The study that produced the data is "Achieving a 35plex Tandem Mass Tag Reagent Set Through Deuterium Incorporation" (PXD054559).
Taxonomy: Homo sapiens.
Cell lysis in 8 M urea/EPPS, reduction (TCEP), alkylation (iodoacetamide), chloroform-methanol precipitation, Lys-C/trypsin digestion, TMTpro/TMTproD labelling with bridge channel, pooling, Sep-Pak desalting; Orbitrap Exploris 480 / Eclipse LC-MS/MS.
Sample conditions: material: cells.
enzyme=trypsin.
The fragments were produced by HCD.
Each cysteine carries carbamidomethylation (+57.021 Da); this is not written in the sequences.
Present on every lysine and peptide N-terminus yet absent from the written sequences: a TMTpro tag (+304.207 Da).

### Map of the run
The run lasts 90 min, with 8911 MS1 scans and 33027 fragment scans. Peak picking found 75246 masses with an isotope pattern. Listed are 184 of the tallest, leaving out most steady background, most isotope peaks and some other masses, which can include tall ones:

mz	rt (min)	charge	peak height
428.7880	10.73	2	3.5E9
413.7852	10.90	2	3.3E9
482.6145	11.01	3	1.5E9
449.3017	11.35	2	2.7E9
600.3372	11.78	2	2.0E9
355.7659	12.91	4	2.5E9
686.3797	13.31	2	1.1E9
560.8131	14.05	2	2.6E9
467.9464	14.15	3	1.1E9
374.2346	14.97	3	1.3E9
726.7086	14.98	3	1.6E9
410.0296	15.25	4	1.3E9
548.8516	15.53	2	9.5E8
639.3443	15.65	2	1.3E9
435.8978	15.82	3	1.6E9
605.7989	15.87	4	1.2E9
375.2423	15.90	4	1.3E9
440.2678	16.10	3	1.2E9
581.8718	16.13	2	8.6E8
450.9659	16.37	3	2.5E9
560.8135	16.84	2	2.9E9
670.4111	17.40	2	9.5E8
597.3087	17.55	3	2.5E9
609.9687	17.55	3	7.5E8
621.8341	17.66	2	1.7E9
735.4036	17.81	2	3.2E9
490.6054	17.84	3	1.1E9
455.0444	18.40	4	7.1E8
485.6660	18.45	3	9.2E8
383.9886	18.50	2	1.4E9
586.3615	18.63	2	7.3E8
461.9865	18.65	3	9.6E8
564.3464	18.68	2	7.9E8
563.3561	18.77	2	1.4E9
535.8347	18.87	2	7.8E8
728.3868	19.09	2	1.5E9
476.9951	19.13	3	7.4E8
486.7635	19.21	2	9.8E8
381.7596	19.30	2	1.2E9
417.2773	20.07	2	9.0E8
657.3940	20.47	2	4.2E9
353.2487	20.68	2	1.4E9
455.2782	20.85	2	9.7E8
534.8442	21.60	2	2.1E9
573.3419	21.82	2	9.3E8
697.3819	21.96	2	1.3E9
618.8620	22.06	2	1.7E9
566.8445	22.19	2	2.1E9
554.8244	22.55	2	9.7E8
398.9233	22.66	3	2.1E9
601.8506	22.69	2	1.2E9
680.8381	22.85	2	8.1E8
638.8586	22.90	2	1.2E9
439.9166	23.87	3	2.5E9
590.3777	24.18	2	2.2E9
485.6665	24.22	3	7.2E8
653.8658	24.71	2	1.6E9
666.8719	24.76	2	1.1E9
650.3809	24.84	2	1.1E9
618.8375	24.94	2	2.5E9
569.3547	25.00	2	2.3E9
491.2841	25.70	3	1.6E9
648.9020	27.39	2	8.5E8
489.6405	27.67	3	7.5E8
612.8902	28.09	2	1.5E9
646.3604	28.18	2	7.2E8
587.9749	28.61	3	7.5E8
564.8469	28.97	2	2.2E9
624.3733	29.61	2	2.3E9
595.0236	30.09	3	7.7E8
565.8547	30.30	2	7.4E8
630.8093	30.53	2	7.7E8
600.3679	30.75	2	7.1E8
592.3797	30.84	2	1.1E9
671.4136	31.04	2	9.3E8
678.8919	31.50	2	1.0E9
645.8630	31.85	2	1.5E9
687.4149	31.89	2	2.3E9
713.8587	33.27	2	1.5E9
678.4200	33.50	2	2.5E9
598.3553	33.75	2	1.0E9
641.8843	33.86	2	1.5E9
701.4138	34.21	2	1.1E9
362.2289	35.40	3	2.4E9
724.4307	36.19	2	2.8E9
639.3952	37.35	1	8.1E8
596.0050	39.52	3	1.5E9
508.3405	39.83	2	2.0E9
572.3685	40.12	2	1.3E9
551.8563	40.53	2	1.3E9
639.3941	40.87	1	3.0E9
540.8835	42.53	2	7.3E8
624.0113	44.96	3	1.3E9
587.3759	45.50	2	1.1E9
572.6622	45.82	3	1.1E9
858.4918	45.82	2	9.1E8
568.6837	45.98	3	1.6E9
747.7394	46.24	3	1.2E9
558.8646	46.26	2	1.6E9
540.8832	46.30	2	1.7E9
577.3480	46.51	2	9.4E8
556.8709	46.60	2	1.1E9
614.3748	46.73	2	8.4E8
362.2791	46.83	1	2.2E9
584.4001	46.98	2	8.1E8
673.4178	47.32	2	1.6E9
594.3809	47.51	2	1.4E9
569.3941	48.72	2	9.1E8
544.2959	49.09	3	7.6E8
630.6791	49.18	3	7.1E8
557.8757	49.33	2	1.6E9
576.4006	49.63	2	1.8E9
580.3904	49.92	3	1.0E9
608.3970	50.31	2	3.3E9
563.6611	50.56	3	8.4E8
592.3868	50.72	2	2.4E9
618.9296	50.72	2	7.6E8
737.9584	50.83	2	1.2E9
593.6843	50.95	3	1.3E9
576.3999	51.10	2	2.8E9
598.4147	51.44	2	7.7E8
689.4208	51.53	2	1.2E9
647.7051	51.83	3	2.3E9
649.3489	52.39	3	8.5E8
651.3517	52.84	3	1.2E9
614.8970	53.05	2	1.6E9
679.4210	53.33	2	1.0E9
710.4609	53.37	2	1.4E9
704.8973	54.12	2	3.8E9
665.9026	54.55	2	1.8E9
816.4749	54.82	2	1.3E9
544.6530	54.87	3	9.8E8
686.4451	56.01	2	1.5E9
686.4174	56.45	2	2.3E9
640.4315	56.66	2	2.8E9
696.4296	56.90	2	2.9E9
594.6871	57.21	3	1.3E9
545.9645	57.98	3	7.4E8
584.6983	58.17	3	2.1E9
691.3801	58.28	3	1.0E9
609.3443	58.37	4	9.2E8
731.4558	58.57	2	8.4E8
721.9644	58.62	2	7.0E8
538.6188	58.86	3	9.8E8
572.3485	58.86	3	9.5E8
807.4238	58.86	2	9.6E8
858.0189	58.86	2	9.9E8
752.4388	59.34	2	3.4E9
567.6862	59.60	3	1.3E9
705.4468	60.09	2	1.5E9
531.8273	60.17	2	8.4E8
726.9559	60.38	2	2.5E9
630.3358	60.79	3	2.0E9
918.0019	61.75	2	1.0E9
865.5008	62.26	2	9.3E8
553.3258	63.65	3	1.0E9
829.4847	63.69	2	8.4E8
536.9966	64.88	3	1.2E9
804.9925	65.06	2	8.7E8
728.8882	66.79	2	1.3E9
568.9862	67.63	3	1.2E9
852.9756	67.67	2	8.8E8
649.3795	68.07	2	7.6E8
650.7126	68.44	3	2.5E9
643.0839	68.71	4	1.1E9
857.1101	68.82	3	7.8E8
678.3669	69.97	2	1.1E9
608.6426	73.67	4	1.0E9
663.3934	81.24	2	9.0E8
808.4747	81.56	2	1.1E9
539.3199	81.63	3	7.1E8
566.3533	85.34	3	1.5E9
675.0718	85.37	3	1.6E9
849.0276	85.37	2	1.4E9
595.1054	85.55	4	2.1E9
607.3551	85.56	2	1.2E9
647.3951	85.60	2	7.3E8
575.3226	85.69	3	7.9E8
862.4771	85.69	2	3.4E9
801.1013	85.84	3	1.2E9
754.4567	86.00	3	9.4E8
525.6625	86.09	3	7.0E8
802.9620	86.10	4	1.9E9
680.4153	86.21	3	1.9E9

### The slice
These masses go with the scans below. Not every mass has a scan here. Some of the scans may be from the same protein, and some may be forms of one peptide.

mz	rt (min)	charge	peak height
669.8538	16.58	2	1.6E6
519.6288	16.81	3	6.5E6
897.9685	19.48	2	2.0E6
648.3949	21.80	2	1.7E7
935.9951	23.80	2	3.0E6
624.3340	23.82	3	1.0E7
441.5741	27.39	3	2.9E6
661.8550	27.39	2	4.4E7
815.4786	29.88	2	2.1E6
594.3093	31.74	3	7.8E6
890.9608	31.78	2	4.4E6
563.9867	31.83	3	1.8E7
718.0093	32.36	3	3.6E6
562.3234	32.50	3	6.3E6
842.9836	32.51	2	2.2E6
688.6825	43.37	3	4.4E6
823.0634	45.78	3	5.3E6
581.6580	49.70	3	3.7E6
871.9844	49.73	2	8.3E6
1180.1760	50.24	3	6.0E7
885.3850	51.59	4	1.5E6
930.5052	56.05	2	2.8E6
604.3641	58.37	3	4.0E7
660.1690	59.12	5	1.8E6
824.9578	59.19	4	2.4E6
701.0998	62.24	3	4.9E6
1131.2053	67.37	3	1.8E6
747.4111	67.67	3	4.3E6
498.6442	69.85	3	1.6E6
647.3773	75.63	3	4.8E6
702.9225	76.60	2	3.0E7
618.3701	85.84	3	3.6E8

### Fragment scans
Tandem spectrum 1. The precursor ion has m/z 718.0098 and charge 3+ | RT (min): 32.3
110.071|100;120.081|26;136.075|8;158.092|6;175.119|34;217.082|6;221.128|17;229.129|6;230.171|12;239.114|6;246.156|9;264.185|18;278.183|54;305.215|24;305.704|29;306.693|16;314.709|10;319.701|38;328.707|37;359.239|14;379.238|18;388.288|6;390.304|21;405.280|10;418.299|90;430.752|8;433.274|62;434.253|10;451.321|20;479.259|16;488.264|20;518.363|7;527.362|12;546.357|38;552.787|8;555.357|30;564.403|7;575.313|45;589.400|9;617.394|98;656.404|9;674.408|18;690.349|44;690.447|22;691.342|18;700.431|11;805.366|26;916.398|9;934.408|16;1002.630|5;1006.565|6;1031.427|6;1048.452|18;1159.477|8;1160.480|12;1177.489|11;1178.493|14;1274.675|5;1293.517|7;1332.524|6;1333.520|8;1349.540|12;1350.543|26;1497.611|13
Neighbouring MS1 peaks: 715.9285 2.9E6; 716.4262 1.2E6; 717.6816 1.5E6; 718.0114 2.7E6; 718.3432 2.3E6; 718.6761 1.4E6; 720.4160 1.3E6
Assignment: LHTFGDENEDDSELAR
Match probability: 0.99
Source protein: Netrin-1 (NTN1, O95631)
Matched peaks: 175.12: y1 | 246.16: y2 | 359.24: y3 | 575.31: y5 | 690.35: y6 | 805.37: y7 | 934.41: y8 | 1048.45: y9 | 1177.49: y10 | 1349.54: y12 | 418.30: b1 | 555.36: b2 | 278.18: b2++ | 656.40: b3 | 328.71: b3++ | 430.75: b5++ | 488.26: b6++ | 552.79: b7++ | 158.09: y1-NH3 | 229.13: y2-NH3 | 916.40: y8-H2O | 1031.43: y9-NH3 | 1159.48: y10-H2O | 1160.48: y10-NH3 | 1332.52: y12-NH3 | 319.70: b3-H2O++ | 479.26: b6-H2O++ | 390.30: a1 | 527.36: a2 | 217.08: SE internal | 239.11: HT internal | 110.07: immonium H | 120.08: immonium F | 305.22: tag ion | 1178.49: y10 isotope | 1333.52: y12-NH3 isotope

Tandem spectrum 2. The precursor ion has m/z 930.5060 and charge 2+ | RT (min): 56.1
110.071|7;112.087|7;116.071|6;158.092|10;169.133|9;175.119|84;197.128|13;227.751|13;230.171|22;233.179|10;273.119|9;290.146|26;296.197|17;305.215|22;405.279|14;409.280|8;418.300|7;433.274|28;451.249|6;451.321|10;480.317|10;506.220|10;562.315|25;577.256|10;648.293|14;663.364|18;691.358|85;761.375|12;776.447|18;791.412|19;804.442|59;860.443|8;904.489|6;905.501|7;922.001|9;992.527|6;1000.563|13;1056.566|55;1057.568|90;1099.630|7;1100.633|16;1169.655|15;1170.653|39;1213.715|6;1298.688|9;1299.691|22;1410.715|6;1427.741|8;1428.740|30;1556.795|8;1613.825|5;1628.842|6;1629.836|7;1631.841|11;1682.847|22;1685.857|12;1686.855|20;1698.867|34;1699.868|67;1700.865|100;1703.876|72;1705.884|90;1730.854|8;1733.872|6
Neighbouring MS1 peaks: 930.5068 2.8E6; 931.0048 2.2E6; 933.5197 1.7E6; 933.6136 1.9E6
Assignment: QEEIPVVIAASEDR
Match probability: 0.99
Source protein: Glycosyltransferase 8 domain-containing protein 1 (GLT8D1, Q68CQ7)
Matched peaks: 175.12: y1 | 290.15: y2 | 506.22: y4 | 577.26: y5 | 648.29: y6 | 761.38: y7 | 860.44: y8 | 1056.57: y10 | 1169.66: y11 | 1298.69: y12 | 1427.74: y13 | 433.27: b1 | 562.32: b2 | 691.36: b3 | 804.44: b4 | 1000.56: b6 | 1099.63: b7 | 158.09: y1-NH3 | 273.12: y2-NH3 | 1410.72: y13-NH3 | 405.28: a1 | 663.36: a3 | 776.45: a4 | 296.20: PVV internal | 409.28: IPVV internal | 480.32: PVVIA internal | 112.09: immonium R-NH3 | 305.22: tag ion

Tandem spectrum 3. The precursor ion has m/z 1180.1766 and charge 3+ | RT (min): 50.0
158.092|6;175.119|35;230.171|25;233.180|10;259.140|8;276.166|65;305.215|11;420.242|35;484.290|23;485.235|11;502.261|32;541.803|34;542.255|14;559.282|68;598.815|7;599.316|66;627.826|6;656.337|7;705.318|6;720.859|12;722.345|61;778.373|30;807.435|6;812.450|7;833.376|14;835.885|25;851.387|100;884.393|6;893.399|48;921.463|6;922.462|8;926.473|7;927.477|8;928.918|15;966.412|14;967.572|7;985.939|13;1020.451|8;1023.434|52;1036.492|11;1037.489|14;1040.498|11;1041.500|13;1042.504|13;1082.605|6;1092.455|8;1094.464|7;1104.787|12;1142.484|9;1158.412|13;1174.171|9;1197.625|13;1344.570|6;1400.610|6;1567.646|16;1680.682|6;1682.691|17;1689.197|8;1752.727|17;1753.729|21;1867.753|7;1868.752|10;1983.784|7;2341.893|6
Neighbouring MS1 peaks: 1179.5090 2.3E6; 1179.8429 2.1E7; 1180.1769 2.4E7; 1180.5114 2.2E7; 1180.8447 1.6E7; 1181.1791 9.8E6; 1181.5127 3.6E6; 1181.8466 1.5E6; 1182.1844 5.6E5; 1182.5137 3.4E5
Assignment: KDDDGGEDDDANCNLICGDEYGPETR
Match probability: 0.90
Source protein: ATP-dependent RNA helicase A (DHX9, Q08211)
Matched peaks: 175.12: y1 | 276.17: y2 | 502.26: y4 | 559.28: y5 | 722.35: y6 | 851.39: y7 | 966.41: y8 | 1023.43: y9 | 705.32: y12++ | 1983.78: y17 | 967.57: b3 | 484.29: b3++ | 1082.61: b4 | 541.80: b4++ | 598.82: b6++ | 720.86: b8++ | 778.37: b9++ | 835.89: b10++ | 1344.57: b19++ | 1567.65: b23++ | 1682.69: b25++ | 158.09: y1-NH3 | 259.14: y2-NH3 | 485.24: y4-NH3 | 542.26: y5-NH3 | 833.38: y7-H2O | 1400.61: b20-NH3++ | 1174.17: precursor-H2O+++ | 305.22: tag ion

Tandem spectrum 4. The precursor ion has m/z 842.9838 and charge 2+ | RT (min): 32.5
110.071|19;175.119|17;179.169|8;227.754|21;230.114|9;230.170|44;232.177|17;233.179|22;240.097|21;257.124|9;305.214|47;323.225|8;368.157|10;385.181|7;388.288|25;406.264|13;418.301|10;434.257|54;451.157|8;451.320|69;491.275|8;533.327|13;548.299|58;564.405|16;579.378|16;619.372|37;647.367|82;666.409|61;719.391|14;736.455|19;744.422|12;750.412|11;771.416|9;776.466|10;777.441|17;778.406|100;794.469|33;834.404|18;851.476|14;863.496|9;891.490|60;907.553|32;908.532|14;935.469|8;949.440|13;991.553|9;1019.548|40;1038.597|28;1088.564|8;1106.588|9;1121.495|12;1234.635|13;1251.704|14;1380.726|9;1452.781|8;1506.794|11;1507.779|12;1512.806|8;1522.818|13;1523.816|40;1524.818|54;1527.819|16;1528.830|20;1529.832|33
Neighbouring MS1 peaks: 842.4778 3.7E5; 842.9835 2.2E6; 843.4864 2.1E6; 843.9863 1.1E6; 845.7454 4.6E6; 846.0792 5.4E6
Assignment: ENVMLQSQK
Match probability: 0.99
Source protein: ETS-related transcription factor Elf-1 (ELF1, P32519)
Matched peaks: 451.32: y1 | 579.38: y2 | 666.41: y3 | 794.47: y4 | 907.55: y5 | 1038.60: y6 | 1251.70: y8 | 434.26: b1 | 548.30: b2 | 647.37: b3 | 778.41: b4 | 891.49: b5 | 1019.55: b6 | 1106.59: b7 | 1234.64: b8 | 777.44: y4-NH3 | 1088.56: b7-H2O | 406.26: a1 | 619.37: a3 | 750.41: a4 | 863.50: a5 | 991.55: a6 | 305.21: tag ion

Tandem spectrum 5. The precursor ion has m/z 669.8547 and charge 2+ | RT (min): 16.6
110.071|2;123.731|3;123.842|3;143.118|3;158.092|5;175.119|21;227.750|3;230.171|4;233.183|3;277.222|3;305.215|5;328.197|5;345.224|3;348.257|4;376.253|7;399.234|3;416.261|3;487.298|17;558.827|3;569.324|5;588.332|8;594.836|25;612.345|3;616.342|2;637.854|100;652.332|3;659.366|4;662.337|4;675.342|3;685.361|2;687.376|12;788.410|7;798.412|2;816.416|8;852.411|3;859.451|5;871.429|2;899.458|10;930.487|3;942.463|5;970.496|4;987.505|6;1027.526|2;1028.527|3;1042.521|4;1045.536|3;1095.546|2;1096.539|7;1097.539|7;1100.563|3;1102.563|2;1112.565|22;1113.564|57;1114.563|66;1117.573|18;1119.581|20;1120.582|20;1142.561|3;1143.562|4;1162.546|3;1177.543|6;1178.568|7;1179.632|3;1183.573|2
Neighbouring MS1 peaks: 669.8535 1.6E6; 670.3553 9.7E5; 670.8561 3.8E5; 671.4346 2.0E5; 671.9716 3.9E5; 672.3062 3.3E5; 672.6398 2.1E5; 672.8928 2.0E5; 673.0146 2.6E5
Assignment: AM[+15.9949]EAEAAGLR
Match probability: 0.99
Source protein: Myosin-14 (MYH14, Q7Z406)
Matched peaks: 175.12: y1 | 345.22: y3 | 416.26: y4 | 487.30: y5 | 616.34: y6 | 687.38: y7 | 816.42: y8 | 376.25: b1 | 652.33: b3 | 852.41: b5 | 158.09: y1-NH3 | 328.20: y3-NH3 | 399.23: y4-NH3 | 798.41: y8-H2O | 899.46: y9-CH4SO | 588.33: b3-CH4SO | 659.37: b4-CH4SO | 788.41: b5-CH4SO | 859.45: b6-CH4SO | 930.49: b7-CH4SO | 987.51: b8-CH4SO | 348.26: a1 | 637.85: precursor-CH4SO++ | 305.22: tag ion

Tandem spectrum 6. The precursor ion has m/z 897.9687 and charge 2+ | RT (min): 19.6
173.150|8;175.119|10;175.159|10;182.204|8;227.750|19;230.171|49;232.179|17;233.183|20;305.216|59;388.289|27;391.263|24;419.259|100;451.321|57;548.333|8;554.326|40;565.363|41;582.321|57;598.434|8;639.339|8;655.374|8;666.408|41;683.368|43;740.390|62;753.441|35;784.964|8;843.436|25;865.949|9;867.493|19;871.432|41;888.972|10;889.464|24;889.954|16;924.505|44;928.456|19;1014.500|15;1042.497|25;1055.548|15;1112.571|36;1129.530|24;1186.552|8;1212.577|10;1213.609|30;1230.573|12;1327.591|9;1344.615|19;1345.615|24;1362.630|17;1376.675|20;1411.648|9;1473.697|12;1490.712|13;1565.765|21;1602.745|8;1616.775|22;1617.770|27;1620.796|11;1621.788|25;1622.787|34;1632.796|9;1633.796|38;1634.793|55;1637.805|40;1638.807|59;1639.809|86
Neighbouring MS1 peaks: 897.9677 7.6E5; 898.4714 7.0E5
Assignment: NYTGMGNSTNK
Match probability: 0.99
Source protein: ATP-dependent RNA helicase A (DHX9, Q08211)
Matched peaks: 451.32: y1 | 565.36: y2 | 666.41: y3 | 753.44: y4 | 867.49: y5 | 924.51: y6 | 1055.55: y7 | 1112.57: y8 | 1213.61: y9 | 1376.68: y10 | 419.26: b1 | 582.32: b2 | 683.37: b3 | 740.39: b4 | 871.43: b5 | 928.46: b6 | 1042.50: b7 | 1129.53: b8 | 1230.57: b9 | 1344.62: b10 | 548.33: y2-NH3 | 1212.58: b9-H2O | 1327.59: b10-NH3 | 391.26: a1 | 554.33: a2 | 655.37: a3 | 843.44: a5 | 1014.50: a7 | 888.97: precursor-H2O++ | 889.46: precursor-NH3++ | 305.22: tag ion | 1345.62: b10 isotope

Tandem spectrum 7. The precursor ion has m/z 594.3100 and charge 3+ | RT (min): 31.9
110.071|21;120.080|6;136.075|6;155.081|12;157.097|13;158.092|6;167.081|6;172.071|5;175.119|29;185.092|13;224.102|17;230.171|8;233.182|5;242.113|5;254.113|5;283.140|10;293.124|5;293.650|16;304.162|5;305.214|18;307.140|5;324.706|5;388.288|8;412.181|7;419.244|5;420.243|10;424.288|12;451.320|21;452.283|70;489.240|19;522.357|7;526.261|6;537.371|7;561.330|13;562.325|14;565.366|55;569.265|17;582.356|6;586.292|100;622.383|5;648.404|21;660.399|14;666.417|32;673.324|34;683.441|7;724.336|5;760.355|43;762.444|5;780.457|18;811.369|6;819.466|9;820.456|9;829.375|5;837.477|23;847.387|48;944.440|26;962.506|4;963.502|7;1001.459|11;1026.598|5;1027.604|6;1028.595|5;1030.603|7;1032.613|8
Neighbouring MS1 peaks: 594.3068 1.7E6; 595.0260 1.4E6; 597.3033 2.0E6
Assignment: FLTNGPSSSPGQER
Match probability: 0.99
Source protein: Myosin-14 (MYH14, Q7Z406)
Matched peaks: 175.12: y1 | 304.16: y2 | 489.24: y4 | 586.29: y5 | 293.65: y5++ | 673.32: y6 | 760.36: y7 | 847.39: y8 | 944.44: y9 | 1001.46: y10 | 452.28: b1 | 565.37: b2 | 666.42: b3 | 780.46: b4 | 837.48: b5 | 158.09: y1-NH3 | 569.27: y5-NH3 | 829.38: y8-H2O | 648.40: b3-H2O | 762.44: b4-H2O | 819.47: b5-H2O | 820.46: b5-NH3 | 424.29: a1 | 537.37: a2 | 155.08: GP internal | 157.10: PS-CO internal | 167.08: PS-H2O internal | 172.07: NG internal | 185.09: PS internal | 224.10: GPS-H2O internal | 242.11: GPS internal | 283.14: PGQ internal | 412.18: PGQE internal | 120.08: immonium F | 305.21: tag ion

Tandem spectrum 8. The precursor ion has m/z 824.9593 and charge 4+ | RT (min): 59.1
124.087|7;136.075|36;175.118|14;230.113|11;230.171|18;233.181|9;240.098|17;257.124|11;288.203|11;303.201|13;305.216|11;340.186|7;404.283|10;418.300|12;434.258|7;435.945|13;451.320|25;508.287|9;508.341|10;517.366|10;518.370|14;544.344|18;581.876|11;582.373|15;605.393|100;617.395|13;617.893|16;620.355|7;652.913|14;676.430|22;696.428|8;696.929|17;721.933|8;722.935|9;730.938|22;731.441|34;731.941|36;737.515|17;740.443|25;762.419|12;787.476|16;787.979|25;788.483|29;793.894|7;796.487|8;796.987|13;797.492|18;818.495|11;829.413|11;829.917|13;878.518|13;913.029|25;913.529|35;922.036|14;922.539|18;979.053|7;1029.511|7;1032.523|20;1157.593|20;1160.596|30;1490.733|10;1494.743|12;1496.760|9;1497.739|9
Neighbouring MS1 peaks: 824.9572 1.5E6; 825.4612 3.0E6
Assignment: KPQTVAASSIYSMYTQQQAPGK
Match probability: 0.90
Source protein: Apoptosis-stimulating of p53 protein 2 (TP53BP2, Q13625)
Matched peaks: 451.32: y1 | 508.34: y2 | 605.39: y3 | 303.20: y3++ | 676.43: y4 | 1032.52: y16++ | 737.52: b1 | 581.88: b5++ | 617.40: b6++ | 652.91: b7++ | 696.43: b8++ | 796.49: b10++ | 730.94: b9-H2O++ | 787.98: b10-NH3++ | 913.03: b12-NH3++ | 230.11: AAS internal | 136.08: immonium Y | 305.22: tag ion | 582.37: b5++ isotope | 617.89: b6++ isotope | 731.44: b9-H2O++ isotope | 731.94: b9-H2O++ 2nd isotope | 788.48: b10-NH3++ isotope | 796.99: b10++ isotope | 797.49: b10++ 2nd isotope | 913.53: b12-NH3++ isotope

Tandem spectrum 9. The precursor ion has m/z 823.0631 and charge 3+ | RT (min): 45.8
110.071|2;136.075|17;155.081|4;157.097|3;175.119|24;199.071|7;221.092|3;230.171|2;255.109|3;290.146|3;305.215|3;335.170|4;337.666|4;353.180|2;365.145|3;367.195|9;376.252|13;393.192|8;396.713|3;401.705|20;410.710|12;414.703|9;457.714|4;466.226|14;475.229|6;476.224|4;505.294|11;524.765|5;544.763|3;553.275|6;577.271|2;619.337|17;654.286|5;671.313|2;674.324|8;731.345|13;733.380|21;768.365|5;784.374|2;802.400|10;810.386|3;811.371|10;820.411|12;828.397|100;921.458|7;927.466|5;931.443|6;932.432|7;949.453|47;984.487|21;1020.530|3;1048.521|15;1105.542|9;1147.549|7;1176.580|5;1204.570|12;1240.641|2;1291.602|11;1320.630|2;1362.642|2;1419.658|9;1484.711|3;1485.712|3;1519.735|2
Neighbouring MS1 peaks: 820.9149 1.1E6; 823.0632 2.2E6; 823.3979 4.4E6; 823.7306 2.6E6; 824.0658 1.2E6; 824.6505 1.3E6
Assignment: AENNSEVGASGYGVPGPTWDR
Match probability: 0.99
Source protein: ATP-dependent RNA helicase A (DHX9, Q08211)
Matched peaks: 175.12: y1 | 290.15: y2 | 476.22: y3 | 577.27: y4 | 674.32: y5 | 337.67: y5++ | 731.35: y6 | 828.40: y7 | 414.70: y7++ | 927.47: y8 | 984.49: y9 | 1147.55: y10 | 1204.57: y11 | 1291.60: y12 | 1362.64: y13 | 1419.66: y14 | 376.25: b1 | 505.29: b2 | 619.34: b3 | 733.38: b4 | 820.41: b5 | 949.45: b6 | 1048.52: b7 | 1105.54: b8 | 1176.58: b9 | 1320.63: b11 | 810.39: y7-H2O | 811.37: y7-NH3 | 802.40: b5-H2O | 931.44: b6-H2O | 932.43: b6-NH3 | 921.46: a6 | 1020.53: a7 | 155.08: PG internal | 157.10: VG internal | 221.09: GY internal | 353.18: PGPT internal | 365.15: SGYG internal | 654.29: PGPTWD internal | 136.08: immonium Y | 305.22: tag ion

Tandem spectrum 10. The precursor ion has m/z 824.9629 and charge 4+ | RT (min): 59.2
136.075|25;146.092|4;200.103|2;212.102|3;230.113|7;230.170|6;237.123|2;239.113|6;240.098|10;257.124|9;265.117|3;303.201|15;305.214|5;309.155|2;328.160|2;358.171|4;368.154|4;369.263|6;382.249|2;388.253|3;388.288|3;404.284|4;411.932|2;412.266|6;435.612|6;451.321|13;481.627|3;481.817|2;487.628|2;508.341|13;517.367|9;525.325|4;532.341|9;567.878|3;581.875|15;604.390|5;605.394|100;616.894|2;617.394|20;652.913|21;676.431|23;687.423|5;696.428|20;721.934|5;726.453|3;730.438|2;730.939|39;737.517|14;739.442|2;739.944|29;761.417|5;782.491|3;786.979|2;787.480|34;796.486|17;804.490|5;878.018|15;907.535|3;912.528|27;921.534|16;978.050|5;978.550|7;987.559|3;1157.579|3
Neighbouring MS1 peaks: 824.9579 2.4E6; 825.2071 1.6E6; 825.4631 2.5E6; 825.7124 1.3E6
Same precursor as scan 8 and at about the same time. The peaks in common include scan 8's b7++, b8++, b10++, y1, y2, y3, y3++ and y4.
Assignment: KPQTVAASSIYSMYTQQQAPGK
Match probability: 0.99
Source protein: Apoptosis-stimulating of p53 protein 2 (TP53BP2, Q13625)
Matched peaks: 451.32: y1 | 508.34: y2 | 605.39: y3 | 303.20: y3++ | 676.43: y4 | 804.49: y5 | 737.52: b1 | 369.26: b1++ | 481.82: b3++ | 532.34: b4++ | 581.88: b5++ | 617.39: b6++ | 652.91: b7++ | 696.43: b8++ | 739.94: b9++ | 796.49: b10++ | 878.02: b11++ | 921.53: b12++ | 687.42: b8-H2O++ | 730.94: b9-H2O++ | 787.48: b10-H2O++ | 912.53: b12-H2O++ | 978.05: b13-H2O++ | 978.55: b13-NH3++ | 200.10: QA internal | 212.10: QT-H2O internal | 230.11: QT internal | 237.12: YT-CO internal | 257.12: QQ internal | 265.12: YT internal | 328.16: QQA internal | 358.17: TQQ internal | 136.08: immonium Y | 305.21: tag ion

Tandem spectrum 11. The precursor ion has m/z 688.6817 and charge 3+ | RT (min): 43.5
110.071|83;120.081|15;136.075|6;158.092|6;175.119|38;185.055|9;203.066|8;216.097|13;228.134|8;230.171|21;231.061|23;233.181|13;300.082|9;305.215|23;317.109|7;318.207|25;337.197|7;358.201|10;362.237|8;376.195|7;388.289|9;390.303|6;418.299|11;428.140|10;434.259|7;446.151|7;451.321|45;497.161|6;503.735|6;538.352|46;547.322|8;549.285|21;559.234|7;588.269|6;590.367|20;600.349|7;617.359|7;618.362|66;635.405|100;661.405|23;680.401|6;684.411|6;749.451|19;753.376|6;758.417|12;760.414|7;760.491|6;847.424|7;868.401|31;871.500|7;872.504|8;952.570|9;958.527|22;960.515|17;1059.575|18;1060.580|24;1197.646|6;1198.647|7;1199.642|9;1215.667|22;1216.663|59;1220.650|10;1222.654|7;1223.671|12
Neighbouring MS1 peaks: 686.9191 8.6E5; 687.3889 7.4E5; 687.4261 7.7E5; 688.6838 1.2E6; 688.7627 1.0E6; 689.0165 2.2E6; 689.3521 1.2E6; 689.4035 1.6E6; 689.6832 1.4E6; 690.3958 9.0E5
Assignment: EDFGDHTSLNVQLER
Match probability: 0.99
Source protein: RB1-inducible coiled-coil protein 1 (RB1CC1, Q8TDY2)
Matched peaks: 175.12: y1 | 758.42: y6 | 871.50: y7 | 958.53: y8 | 1059.58: y9 | 434.26: b1 | 549.29: b2 | 753.38: b4 | 868.40: b5 | 158.09: y1-NH3 | 588.27: b8-H2O++ | 110.07: immonium H | 120.08: immonium F | 305.22: tag ion
Looks chimeric with: ILGATIENSR [z=2] - 376.20: y3 | 760.49: b5 | 847.42: y8 | 960.52: y9

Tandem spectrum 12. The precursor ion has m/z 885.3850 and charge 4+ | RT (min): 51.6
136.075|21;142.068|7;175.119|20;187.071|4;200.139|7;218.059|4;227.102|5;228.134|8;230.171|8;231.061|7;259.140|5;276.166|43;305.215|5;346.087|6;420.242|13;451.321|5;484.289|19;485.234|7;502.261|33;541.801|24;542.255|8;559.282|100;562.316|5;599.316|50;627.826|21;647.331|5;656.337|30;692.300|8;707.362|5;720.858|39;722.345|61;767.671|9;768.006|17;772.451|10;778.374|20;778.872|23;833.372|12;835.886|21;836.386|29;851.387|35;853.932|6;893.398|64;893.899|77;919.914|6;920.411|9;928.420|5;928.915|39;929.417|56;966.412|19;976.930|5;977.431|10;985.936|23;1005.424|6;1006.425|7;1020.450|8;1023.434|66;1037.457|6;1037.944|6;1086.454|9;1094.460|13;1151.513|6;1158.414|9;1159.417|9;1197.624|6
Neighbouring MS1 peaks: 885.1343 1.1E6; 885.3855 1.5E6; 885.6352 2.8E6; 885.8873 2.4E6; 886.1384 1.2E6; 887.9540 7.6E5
The same neutral mass as scan 3, in a different charge state, but 2 min later. Shared peaks include scan 3's y1, y2, y4, y5, y6, y7, y8 and y9.
Assignment: KDDDGGEDDDANCNLICGDEYGPETR
Match probability: 0.85
Source protein: ATP-dependent RNA helicase A (DHX9, Q08211)
Matched peaks: 175.12: y1 | 276.17: y2 | 502.26: y4 | 559.28: y5 | 722.35: y6 | 851.39: y7 | 966.41: y8 | 1023.43: y9 | 484.29: b3++ | 541.80: b4++ | 720.86: b8++ | 778.37: b9++ | 835.89: b10++ | 928.42: b12++ | 259.14: y2-NH3 | 485.23: y4-NH3 | 542.26: y5-NH3 | 833.37: y7-H2O | 1005.42: y9-H2O | 919.91: b12-NH3++ | 187.07: GE internal | 200.14: NL-CO internal | 218.06: CG internal | 227.10: PE internal | 228.13: NL internal | 231.06: DD internal | 346.09: DDD internal | 136.08: immonium Y | 305.22: tag ion | 778.87: b9++ isotope | 836.39: b10++ isotope | 920.41: b12-NH3++ isotope | 1006.43: y9-H2O isotope

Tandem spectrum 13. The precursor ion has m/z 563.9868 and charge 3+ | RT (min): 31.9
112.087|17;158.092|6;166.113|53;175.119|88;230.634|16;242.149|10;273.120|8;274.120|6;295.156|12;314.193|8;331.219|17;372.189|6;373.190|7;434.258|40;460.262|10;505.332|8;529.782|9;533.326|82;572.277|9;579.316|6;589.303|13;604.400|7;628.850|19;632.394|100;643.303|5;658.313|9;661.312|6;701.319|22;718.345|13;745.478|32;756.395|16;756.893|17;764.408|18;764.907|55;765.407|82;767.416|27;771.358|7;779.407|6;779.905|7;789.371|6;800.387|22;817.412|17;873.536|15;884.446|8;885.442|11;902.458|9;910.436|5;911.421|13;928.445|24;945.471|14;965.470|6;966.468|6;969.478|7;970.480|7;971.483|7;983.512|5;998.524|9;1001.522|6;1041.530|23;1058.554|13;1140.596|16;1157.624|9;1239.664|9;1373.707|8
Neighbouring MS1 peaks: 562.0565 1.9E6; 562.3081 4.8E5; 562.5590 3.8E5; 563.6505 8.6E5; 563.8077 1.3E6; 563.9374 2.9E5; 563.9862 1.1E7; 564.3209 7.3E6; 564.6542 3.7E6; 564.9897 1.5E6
Assignment: EVVLQVEEERR
Match probability: 0.99
Source protein: Myosin-14 (MYH14, Q7Z406)
Matched peaks: 175.12: y1 | 331.22: y2 | 166.11: y2++ | 460.26: y3 | 230.63: y3++ | 589.30: y4 | 295.16: y4++ | 718.35: y5 | 817.41: y6 | 945.47: y7 | 1058.55: y8 | 529.78: y8++ | 1157.62: y9 | 579.32: y9++ | 628.85: y10++ | 434.26: b1 | 533.33: b2 | 632.39: b3 | 745.48: b4 | 873.54: b5 | 158.09: y1-NH3 | 314.19: y2-NH3 | 572.28: y4-NH3 | 701.32: y5-NH3 | 800.39: y6-NH3 | 928.45: y7-NH3 | 1041.53: y8-NH3 | 1140.60: y9-NH3 | 1239.66: y10-NH3 | 505.33: a2 | 604.40: a3 | 242.15: LQ internal | 112.09: immonium R-NH3

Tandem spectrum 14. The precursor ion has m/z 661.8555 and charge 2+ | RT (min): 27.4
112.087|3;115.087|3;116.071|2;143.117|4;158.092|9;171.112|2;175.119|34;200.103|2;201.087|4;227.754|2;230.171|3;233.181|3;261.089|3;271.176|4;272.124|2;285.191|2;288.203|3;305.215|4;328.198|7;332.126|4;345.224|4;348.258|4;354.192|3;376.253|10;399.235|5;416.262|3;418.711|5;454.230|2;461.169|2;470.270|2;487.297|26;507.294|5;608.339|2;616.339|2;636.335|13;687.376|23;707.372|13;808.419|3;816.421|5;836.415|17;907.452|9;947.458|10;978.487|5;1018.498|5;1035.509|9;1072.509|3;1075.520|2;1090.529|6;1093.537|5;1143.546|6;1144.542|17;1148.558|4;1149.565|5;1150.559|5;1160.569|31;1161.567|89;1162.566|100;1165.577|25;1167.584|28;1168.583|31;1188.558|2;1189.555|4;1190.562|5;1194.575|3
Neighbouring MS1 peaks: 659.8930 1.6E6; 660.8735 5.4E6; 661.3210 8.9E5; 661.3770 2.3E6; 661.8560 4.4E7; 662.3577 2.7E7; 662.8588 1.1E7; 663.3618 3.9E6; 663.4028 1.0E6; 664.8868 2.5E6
Relative to scan 5, the neutral mass is about 16.00 Da lighter. The peaks in common include scan 5's b1, y1, y3, y4, y5, y6, y7 and y8. Moved by the same mass: scan 5's b3 to 636.34, b5 to 836.42.
Assignment: AMEAEAAGLR
Match probability: 0.99
Source protein: Myosin-14 (MYH14, Q7Z406)
Matched peaks: 175.12: y1 | 288.20: y2 | 345.22: y3 | 416.26: y4 | 487.30: y5 | 616.34: y6 | 687.38: y7 | 816.42: y8 | 947.46: y9 | 376.25: b1 | 507.29: b2 | 636.34: b3 | 707.37: b4 | 836.42: b5 | 907.45: b6 | 978.49: b7 | 1035.51: b8 | 158.09: y1-NH3 | 271.18: y2-NH3 | 328.20: y3-NH3 | 399.24: y4-NH3 | 470.27: y5-NH3 | 348.26: a1 | 608.34: a3 | 808.42: a5 | 200.10: AAG internal | 272.12: AEA internal | 332.13: MEA internal | 461.17: MEAE internal | 112.09: immonium R-NH3 | 305.22: tag ion

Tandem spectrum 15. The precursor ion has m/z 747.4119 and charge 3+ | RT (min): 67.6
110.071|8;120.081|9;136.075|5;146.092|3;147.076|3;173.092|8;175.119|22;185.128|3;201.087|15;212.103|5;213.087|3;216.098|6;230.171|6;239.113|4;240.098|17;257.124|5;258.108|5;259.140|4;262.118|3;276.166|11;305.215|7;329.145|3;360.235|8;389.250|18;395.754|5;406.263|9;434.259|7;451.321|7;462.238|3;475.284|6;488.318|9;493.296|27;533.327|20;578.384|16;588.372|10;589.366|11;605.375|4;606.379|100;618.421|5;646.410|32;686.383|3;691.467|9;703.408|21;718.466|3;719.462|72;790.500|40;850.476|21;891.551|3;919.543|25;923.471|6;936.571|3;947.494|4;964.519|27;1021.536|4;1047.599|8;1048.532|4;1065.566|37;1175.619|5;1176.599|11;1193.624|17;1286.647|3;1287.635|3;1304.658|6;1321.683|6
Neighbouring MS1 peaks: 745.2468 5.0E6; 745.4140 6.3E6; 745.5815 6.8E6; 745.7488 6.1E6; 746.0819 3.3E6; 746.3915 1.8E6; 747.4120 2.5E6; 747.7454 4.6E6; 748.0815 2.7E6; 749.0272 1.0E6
Assignment: TSLIAEQQTNFNTVLTR
Match probability: 0.99
Source protein: RB1-inducible coiled-coil protein 1 (RB1CC1, Q8TDY2)
Matched peaks: 175.12: y1 | 276.17: y2 | 389.25: y3 | 488.32: y4 | 589.37: y5 | 703.41: y6 | 850.48: y7 | 964.52: y8 | 1065.57: y9 | 1193.62: y10 | 1321.68: y11 | 406.26: b1 | 493.30: b2 | 606.38: b3 | 719.46: b4 | 790.50: b5 | 919.54: b6 | 1047.60: b7 | 259.14: y2-NH3 | 686.38: y6-NH3 | 947.49: y8-NH3 | 1048.53: y9-NH3 | 1175.62: y10-H2O | 1176.60: y10-NH3 | 1304.66: y11-NH3 | 475.28: b2-H2O | 588.37: b3-H2O | 578.38: a3 | 691.47: a4 | 891.55: a6 | 173.09: AE-CO internal | 185.13: IA internal | 201.09: AE internal | 216.10: TN internal | 240.10: EQ-H2O internal | 257.12: QQ internal | 258.11: EQ internal | 262.12: NF internal | 329.15: AEQ internal | 120.08: immonium F | 305.22: tag ion

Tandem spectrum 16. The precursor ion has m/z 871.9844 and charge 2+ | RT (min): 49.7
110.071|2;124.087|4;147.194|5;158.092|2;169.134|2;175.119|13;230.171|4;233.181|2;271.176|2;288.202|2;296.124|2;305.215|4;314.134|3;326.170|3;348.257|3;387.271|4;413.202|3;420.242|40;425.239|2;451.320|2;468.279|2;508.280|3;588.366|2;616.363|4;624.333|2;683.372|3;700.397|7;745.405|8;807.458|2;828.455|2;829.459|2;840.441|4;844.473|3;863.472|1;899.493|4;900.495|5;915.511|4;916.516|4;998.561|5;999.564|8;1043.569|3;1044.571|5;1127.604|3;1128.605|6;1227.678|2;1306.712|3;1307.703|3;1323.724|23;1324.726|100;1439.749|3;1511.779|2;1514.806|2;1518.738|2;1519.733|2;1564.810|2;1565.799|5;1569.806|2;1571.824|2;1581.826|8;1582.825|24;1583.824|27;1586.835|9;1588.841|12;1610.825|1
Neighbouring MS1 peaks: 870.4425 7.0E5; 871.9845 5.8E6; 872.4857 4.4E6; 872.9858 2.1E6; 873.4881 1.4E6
Assignment: DPVEVAQPSEVLR
Match probability: 0.99
Source protein: ETS-related transcription factor Elf-1 (ELF1, P32519)
Matched peaks: 175.12: y1 | 288.20: y2 | 387.27: y3 | 700.40: y6 | 828.46: y7 | 899.49: y8 | 998.56: y9 | 1127.60: y10 | 1323.72: y12 | 420.24: b1 | 616.36: b3 | 745.41: b4 | 844.47: b5 | 915.51: b6 | 1043.57: b7 | 158.09: y1-NH3 | 271.18: y2-NH3 | 683.37: y6-NH3 | 588.37: a3 | 863.47: precursor-NH3++ | 296.12: PSE-H2O internal | 314.13: PSE internal | 326.17: PVE internal | 413.20: PSEV internal | 425.24: PVEV internal | 624.33: PVEVAQ internal | 305.22: tag ion | 916.52: b6 isotope

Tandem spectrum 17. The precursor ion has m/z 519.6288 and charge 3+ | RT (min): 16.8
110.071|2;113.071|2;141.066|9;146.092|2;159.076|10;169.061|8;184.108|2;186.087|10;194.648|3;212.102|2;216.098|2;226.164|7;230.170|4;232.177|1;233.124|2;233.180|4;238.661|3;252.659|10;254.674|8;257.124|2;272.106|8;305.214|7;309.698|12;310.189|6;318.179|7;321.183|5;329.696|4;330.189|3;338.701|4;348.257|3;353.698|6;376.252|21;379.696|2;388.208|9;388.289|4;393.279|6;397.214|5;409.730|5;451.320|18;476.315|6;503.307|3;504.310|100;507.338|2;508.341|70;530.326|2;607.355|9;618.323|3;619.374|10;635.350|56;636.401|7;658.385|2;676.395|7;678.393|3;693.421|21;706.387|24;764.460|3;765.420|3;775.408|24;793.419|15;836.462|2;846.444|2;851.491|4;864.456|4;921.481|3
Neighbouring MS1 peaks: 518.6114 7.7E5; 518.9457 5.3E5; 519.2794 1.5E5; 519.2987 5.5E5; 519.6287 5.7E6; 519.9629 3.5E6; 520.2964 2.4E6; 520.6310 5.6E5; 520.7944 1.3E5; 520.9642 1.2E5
Assignment: AQMASAGQGK
Match probability: 0.99
Source protein: Myosin-14 (MYH14, Q7Z406)
Matched peaks: 451.32: y1 | 226.16: y1++ | 508.34: y2 | 254.67: y2++ | 636.40: y3 | 693.42: y4 | 764.46: y5 | 851.49: y6 | 376.25: b1 | 504.31: b2 | 635.35: b3 | 706.39: b4 | 793.42: b5 | 864.46: b6 | 921.48: b7 | 619.37: y3-NH3 | 310.19: y3-NH3++ | 676.40: y4-NH3 | 338.70: y4-NH3++ | 618.32: b3-NH3 | 775.41: b5-H2O | 846.44: b6-H2O | 348.26: a1 | 476.32: a2 | 607.36: a3 | 678.39: a4 | 765.42: a5 | 836.46: a6 | 141.07: AS-H2O internal | 159.08: AS internal | 186.09: GQ internal | 216.10: SAG internal | 257.12: AGQ internal | 305.21: tag ion

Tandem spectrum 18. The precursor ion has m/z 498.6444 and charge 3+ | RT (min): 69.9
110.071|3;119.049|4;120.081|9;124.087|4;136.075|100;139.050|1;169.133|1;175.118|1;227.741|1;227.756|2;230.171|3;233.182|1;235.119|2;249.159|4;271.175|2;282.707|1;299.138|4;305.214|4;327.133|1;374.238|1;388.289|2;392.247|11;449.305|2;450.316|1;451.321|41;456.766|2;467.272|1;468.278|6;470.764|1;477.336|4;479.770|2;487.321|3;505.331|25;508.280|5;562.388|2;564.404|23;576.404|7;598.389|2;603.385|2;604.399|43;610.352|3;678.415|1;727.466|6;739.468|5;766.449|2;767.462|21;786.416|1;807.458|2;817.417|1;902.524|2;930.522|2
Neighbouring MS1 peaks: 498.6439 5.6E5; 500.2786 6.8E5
Assignment: SLVYYLK
Match probability: 0.99
Source protein: DDB1- and CUL4-associated factor 12 (DCAF12, Q5T6F0)
Matched peaks: 451.32: y1 | 564.40: y2 | 282.71: y2++ | 727.47: y3 | 392.25: b1 | 505.33: b2 | 604.40: b3 | 767.46: b4 | 930.52: b5 | 487.32: b2-H2O | 477.34: a2 | 576.40: a3 | 739.47: a4 | 299.14: YY-CO internal | 327.13: YY internal | 136.08: immonium Y | 305.21: tag ion

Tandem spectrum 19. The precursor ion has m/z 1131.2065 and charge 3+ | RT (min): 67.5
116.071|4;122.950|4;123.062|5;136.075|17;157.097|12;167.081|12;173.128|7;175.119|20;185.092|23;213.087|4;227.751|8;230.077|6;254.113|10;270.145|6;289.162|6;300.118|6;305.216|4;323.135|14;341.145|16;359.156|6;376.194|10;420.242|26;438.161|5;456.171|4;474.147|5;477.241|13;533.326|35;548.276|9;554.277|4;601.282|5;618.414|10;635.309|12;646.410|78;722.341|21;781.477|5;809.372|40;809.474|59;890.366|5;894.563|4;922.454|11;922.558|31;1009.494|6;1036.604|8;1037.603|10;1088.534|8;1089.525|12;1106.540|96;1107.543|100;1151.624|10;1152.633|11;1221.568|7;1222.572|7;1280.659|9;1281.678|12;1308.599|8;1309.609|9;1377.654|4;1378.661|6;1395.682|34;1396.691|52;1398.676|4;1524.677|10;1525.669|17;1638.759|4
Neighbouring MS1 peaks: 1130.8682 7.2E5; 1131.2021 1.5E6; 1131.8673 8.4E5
Assignment: DLIYINDEDPSSSIESSDPSLSSSATSNR isolated at M+1
Match probability: 0.99
Source protein: ETS-related transcription factor Elf-1 (ELF1, P32519)
Matched peaks: 175.12: y1 | 289.16: y2 | 376.19: y3 | 477.24: y4 | 548.28: y5 | 635.31: y6 | 722.34: y7 | 809.37: y8 | 922.45: y9 | 1009.49: y10 | 1106.54: y11 | 1221.57: y12 | 1308.60: y13 | 1524.68: y15 | 420.24: b1 | 533.33: b2 | 646.41: b3 | 809.47: b4 | 922.56: b5 | 1036.60: b6 | 1151.62: b7 | 1280.66: b8 | 1395.68: b9 | 1088.53: y11-H2O | 1089.53: y11-NH3 | 1378.66: b9-NH3 | 618.41: a3 | 781.48: a4 | 894.56: a5 | 157.10: PS-CO internal | 167.08: PS-H2O internal | 185.09: PS internal | 213.09: DP internal | 230.08: ND internal | 300.12: DPS internal | 359.16: PSSS internal | 474.15: NDED internal | 601.28: PSSSIE internal | 136.08: immonium Y | 305.22: tag ion | 1037.60: b6 isotope | 1107.54: y11 isotope | 1152.63: b7 isotope | 1222.57: y12 isotope | 1309.61: y13 isotope | 1396.69: b9 isotope | 1525.67: y15 isotope

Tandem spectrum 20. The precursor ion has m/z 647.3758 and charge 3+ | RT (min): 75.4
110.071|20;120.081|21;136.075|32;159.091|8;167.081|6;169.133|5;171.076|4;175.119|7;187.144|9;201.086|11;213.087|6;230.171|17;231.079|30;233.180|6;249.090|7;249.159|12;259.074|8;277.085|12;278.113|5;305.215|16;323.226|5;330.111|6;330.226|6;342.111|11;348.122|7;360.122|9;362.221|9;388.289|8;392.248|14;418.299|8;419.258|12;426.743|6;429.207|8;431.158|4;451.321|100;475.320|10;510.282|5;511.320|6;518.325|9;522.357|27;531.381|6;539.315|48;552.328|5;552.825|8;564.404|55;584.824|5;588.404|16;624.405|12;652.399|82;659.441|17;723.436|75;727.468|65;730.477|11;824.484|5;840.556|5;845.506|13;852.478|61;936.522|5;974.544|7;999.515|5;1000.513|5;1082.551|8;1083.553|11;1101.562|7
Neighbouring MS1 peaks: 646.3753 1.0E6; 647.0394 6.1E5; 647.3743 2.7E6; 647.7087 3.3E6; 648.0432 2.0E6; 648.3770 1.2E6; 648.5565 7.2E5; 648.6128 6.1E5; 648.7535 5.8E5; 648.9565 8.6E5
Assignment: SFIAEM[+15.9949]TIYIK
Match probability: 0.99
Source protein: ATP-dependent RNA helicase A (DHX9, Q08211)
Matched peaks: 451.32: y1 | 564.40: y2 | 727.47: y3 | 840.56: y4 | 392.25: b1 | 539.32: b2 | 652.40: b3 | 723.44: b4 | 852.48: b5 | 999.52: b6 | 1082.55: b7-H2O | 511.32: a2 | 624.41: a3 | 824.48: a5 | 201.09: AE internal | 231.08: M[+15.9949]T-H2O internal | 249.09: M[+15.9949]T internal | 259.07: EM[+15.9949]-H2O internal | 277.09: EM[+15.9949] internal | 330.11: AEM[+15.9949]-H2O internal | 348.12: AEM[+15.9949] internal | 120.08: immonium F | 136.08: immonium Y | 305.22: tag ion | 1000.51: b6 isotope

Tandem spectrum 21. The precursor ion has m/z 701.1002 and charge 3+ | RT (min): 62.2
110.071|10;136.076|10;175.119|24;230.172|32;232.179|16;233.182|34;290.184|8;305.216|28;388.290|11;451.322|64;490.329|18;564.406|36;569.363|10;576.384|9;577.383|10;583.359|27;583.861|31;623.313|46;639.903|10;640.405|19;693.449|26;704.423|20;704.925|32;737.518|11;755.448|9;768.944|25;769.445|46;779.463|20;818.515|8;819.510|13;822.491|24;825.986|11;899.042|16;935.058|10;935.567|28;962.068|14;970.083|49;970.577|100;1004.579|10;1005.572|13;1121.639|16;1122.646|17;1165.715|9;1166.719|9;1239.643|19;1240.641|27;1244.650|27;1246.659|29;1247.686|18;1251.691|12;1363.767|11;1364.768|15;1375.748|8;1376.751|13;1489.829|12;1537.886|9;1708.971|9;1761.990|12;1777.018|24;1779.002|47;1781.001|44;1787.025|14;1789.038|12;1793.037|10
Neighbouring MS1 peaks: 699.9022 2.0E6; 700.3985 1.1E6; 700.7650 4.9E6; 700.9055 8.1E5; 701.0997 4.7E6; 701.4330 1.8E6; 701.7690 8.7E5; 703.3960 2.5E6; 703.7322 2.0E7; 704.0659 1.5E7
Assignment: KLEGELEELK isolated at M+1
Match probability: 0.99
Source protein: Myosin-14 (MYH14, Q7Z406)
Matched peaks: 451.32: y1 | 564.41: y2 | 693.45: y3 | 822.49: y4 | 1121.64: y7 | 1363.77: y9 | 737.52: b1 | 490.33: b3++ | 1165.72: b5 | 583.36: b5++ | 639.90: b6++ | 704.42: b7++ | 768.94: b8++ | 305.22: tag ion | 583.86: b5++ isotope | 640.41: b6++ isotope | 704.93: b7++ isotope | 769.45: b8++ isotope | 1122.65: y7 isotope | 1166.72: b5 isotope | 1364.77: y9 isotope

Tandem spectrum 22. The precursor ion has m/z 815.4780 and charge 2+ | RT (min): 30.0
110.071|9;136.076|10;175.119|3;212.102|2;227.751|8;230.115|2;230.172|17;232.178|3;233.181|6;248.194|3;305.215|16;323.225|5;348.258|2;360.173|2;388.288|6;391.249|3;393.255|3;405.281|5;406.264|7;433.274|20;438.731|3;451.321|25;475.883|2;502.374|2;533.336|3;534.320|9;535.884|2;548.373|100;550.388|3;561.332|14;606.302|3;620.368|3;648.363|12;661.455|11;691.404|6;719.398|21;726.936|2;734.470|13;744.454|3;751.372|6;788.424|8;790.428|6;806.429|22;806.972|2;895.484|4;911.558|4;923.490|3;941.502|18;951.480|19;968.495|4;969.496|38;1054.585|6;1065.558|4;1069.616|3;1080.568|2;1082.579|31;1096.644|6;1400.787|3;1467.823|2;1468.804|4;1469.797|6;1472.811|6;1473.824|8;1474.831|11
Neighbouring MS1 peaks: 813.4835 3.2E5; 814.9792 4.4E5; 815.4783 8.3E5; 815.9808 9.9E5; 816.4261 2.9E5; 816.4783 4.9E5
Assignment: QQSASYIPK
Match probability: 0.99
Source protein: Serine/threonine-protein kinase LATS1 (LATS1, O95835)
Matched peaks: 451.32: y1 | 548.37: y2 | 661.46: y3 | 911.56: y5 | 1069.62: y7 | 433.27: b1 | 561.33: b2 | 648.36: b3 | 719.40: b4 | 806.43: b5 | 969.50: b6 | 1082.58: b7 | 788.42: b5-H2O | 951.48: b6-H2O | 1065.56: b7-NH3 | 405.28: a1 | 533.34: a2 | 620.37: a3 | 691.40: a4 | 941.50: a6 | 1054.59: a7 | 806.97: precursor-NH3++ | 136.08: immonium Y | 305.22: tag ion

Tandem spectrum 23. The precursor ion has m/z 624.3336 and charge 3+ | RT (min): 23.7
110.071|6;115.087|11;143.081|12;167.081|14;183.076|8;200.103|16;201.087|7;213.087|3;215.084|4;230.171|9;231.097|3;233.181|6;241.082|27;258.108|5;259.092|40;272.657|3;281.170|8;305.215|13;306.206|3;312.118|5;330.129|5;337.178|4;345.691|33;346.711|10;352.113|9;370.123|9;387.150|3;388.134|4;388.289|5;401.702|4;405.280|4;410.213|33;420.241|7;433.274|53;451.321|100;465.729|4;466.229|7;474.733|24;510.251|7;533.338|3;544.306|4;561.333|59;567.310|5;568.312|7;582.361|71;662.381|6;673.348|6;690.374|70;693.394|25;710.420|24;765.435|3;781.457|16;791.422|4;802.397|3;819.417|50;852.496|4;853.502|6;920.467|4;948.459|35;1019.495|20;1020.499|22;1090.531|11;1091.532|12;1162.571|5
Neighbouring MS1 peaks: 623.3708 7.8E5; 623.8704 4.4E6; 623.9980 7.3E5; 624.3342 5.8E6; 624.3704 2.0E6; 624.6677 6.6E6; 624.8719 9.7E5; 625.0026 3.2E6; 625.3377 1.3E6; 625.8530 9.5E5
Assignment: QQEEEAAAQMK
Match probability: 0.99
Source protein: Regulator of nonsense transcripts 2 (UPF2, Q9HAU5)
Matched peaks: 451.32: y1 | 582.36: y2 | 710.42: y3 | 781.46: y4 | 852.50: y5 | 433.27: b1 | 561.33: b2 | 690.37: b3 | 819.42: b4 | 948.46: b5 | 1019.50: b6 | 1090.53: b7 | 693.39: y3-NH3 | 544.31: b2-NH3 | 673.35: b3-NH3 | 802.40: b4-NH3 | 405.28: a1 | 533.34: a2 | 662.38: a3 | 791.42: a4 | 920.47: a5 | 115.09: AA-CO internal | 143.08: AA internal | 183.08: EA-H2O internal | 200.10: AQ internal | 201.09: EA internal | 231.10: EE-CO internal | 241.08: EE-H2O internal | 258.11: QE internal | 259.09: EE internal | 312.12: EEA-H2O internal | 330.13: EEA internal | 370.12: EEE-H2O internal | 387.15: QEE internal | 388.13: EEE internal | 305.22: tag ion | 1020.50: b6 isotope | 1091.53: b7 isotope

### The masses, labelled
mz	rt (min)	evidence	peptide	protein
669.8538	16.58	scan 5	AM[+15.9949]EAEAAGLR	MYH14
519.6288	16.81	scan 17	AQMASAGQGK	MYH14
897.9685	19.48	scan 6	NYTGMGNSTNK	DHX9
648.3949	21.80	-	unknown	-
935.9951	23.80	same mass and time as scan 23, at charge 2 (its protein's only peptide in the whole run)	QQEEEAAAQMK	UPF2 (rests on one peptide)
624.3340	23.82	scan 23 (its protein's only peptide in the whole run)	QQEEEAAAQMK	UPF2 (rests on one peptide)
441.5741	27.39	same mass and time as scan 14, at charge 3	AMEAEAAGLR	MYH14
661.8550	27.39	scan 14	AMEAEAAGLR	MYH14
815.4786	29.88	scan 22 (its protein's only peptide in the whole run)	QQSASYIPK	LATS1 (rests on one peptide)
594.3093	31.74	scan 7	FLTNGPSSSPGQER	MYH14
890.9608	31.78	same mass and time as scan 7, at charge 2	FLTNGPSSSPGQER	MYH14
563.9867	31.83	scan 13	EVVLQVEEERR	MYH14
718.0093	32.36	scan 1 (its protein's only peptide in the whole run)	LHTFGDENEDDSELAR	NTN1 (rests on one peptide)
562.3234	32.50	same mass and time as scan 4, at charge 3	ENVMLQSQK	ELF1
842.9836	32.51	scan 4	ENVMLQSQK	ELF1
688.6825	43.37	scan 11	EDFGDHTSLNVQLER	RB1CC1
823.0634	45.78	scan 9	AENNSEVGASGYGVPGPTWDR	DHX9
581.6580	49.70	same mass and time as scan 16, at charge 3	DPVEVAQPSEVLR	ELF1
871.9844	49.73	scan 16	DPVEVAQPSEVLR	ELF1
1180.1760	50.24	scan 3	KDDDGGEDDDANCNLICGDEYGPETR	DHX9
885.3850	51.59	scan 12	KDDDGGEDDDANCNLICGDEYGPETR	DHX9
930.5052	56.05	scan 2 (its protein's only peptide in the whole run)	QEEIPVVIAASEDR	GLT8D1 (rests on one peptide)
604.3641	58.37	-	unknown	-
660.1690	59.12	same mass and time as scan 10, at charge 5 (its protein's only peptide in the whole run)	KPQTVAASSIYSMYTQQQAPGK	TP53BP2 (rests on one peptide)
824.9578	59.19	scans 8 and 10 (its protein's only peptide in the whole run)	KPQTVAASSIYSMYTQQQAPGK	TP53BP2 (rests on one peptide)
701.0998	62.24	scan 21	KLEGELEELK isolated at M+1	MYH14
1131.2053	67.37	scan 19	DLIYINDEDPSSSIESSDPSLSSSATSNR isolated at M+1	ELF1
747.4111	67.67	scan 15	TSLIAEQQTNFNTVLTR	RB1CC1
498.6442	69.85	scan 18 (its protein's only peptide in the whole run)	SLVYYLK	DCAF12 (rests on one peptide)
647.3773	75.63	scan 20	SFIAEM[+15.9949]TIYIK	DHX9
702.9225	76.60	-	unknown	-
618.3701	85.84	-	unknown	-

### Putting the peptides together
- Scans 3, 6, 9, 12 and 20: 4 peptides of ATP-dependent RNA helicase A (DHX9, Q08211). These scans cover residues 44-54, 121-141, 210-220 and 596-621 of its 1270 residues.
- Scans 4, 16 and 19: 3 peptides of ETS-related transcription factor Elf-1 (ELF1, P32519). These scans cover residues 295-323, 357-369 and 482-490 of its 619 residues.
- Scans 5, 7, 13, 14, 17 and 21: 5 peptides of Myosin-14 (MYH14, Q7Z406). These scans cover residues 329-342, 1357-1366, 1638-1657 and 1870-1880 of its 1995 residues.
- Scans 11 and 15: 2 peptides of RB1-inducible coiled-coil protein 1 (RB1CC1, Q8TDY2). These scans cover residues 786-800 and 1322-1338 of its 1594 residues.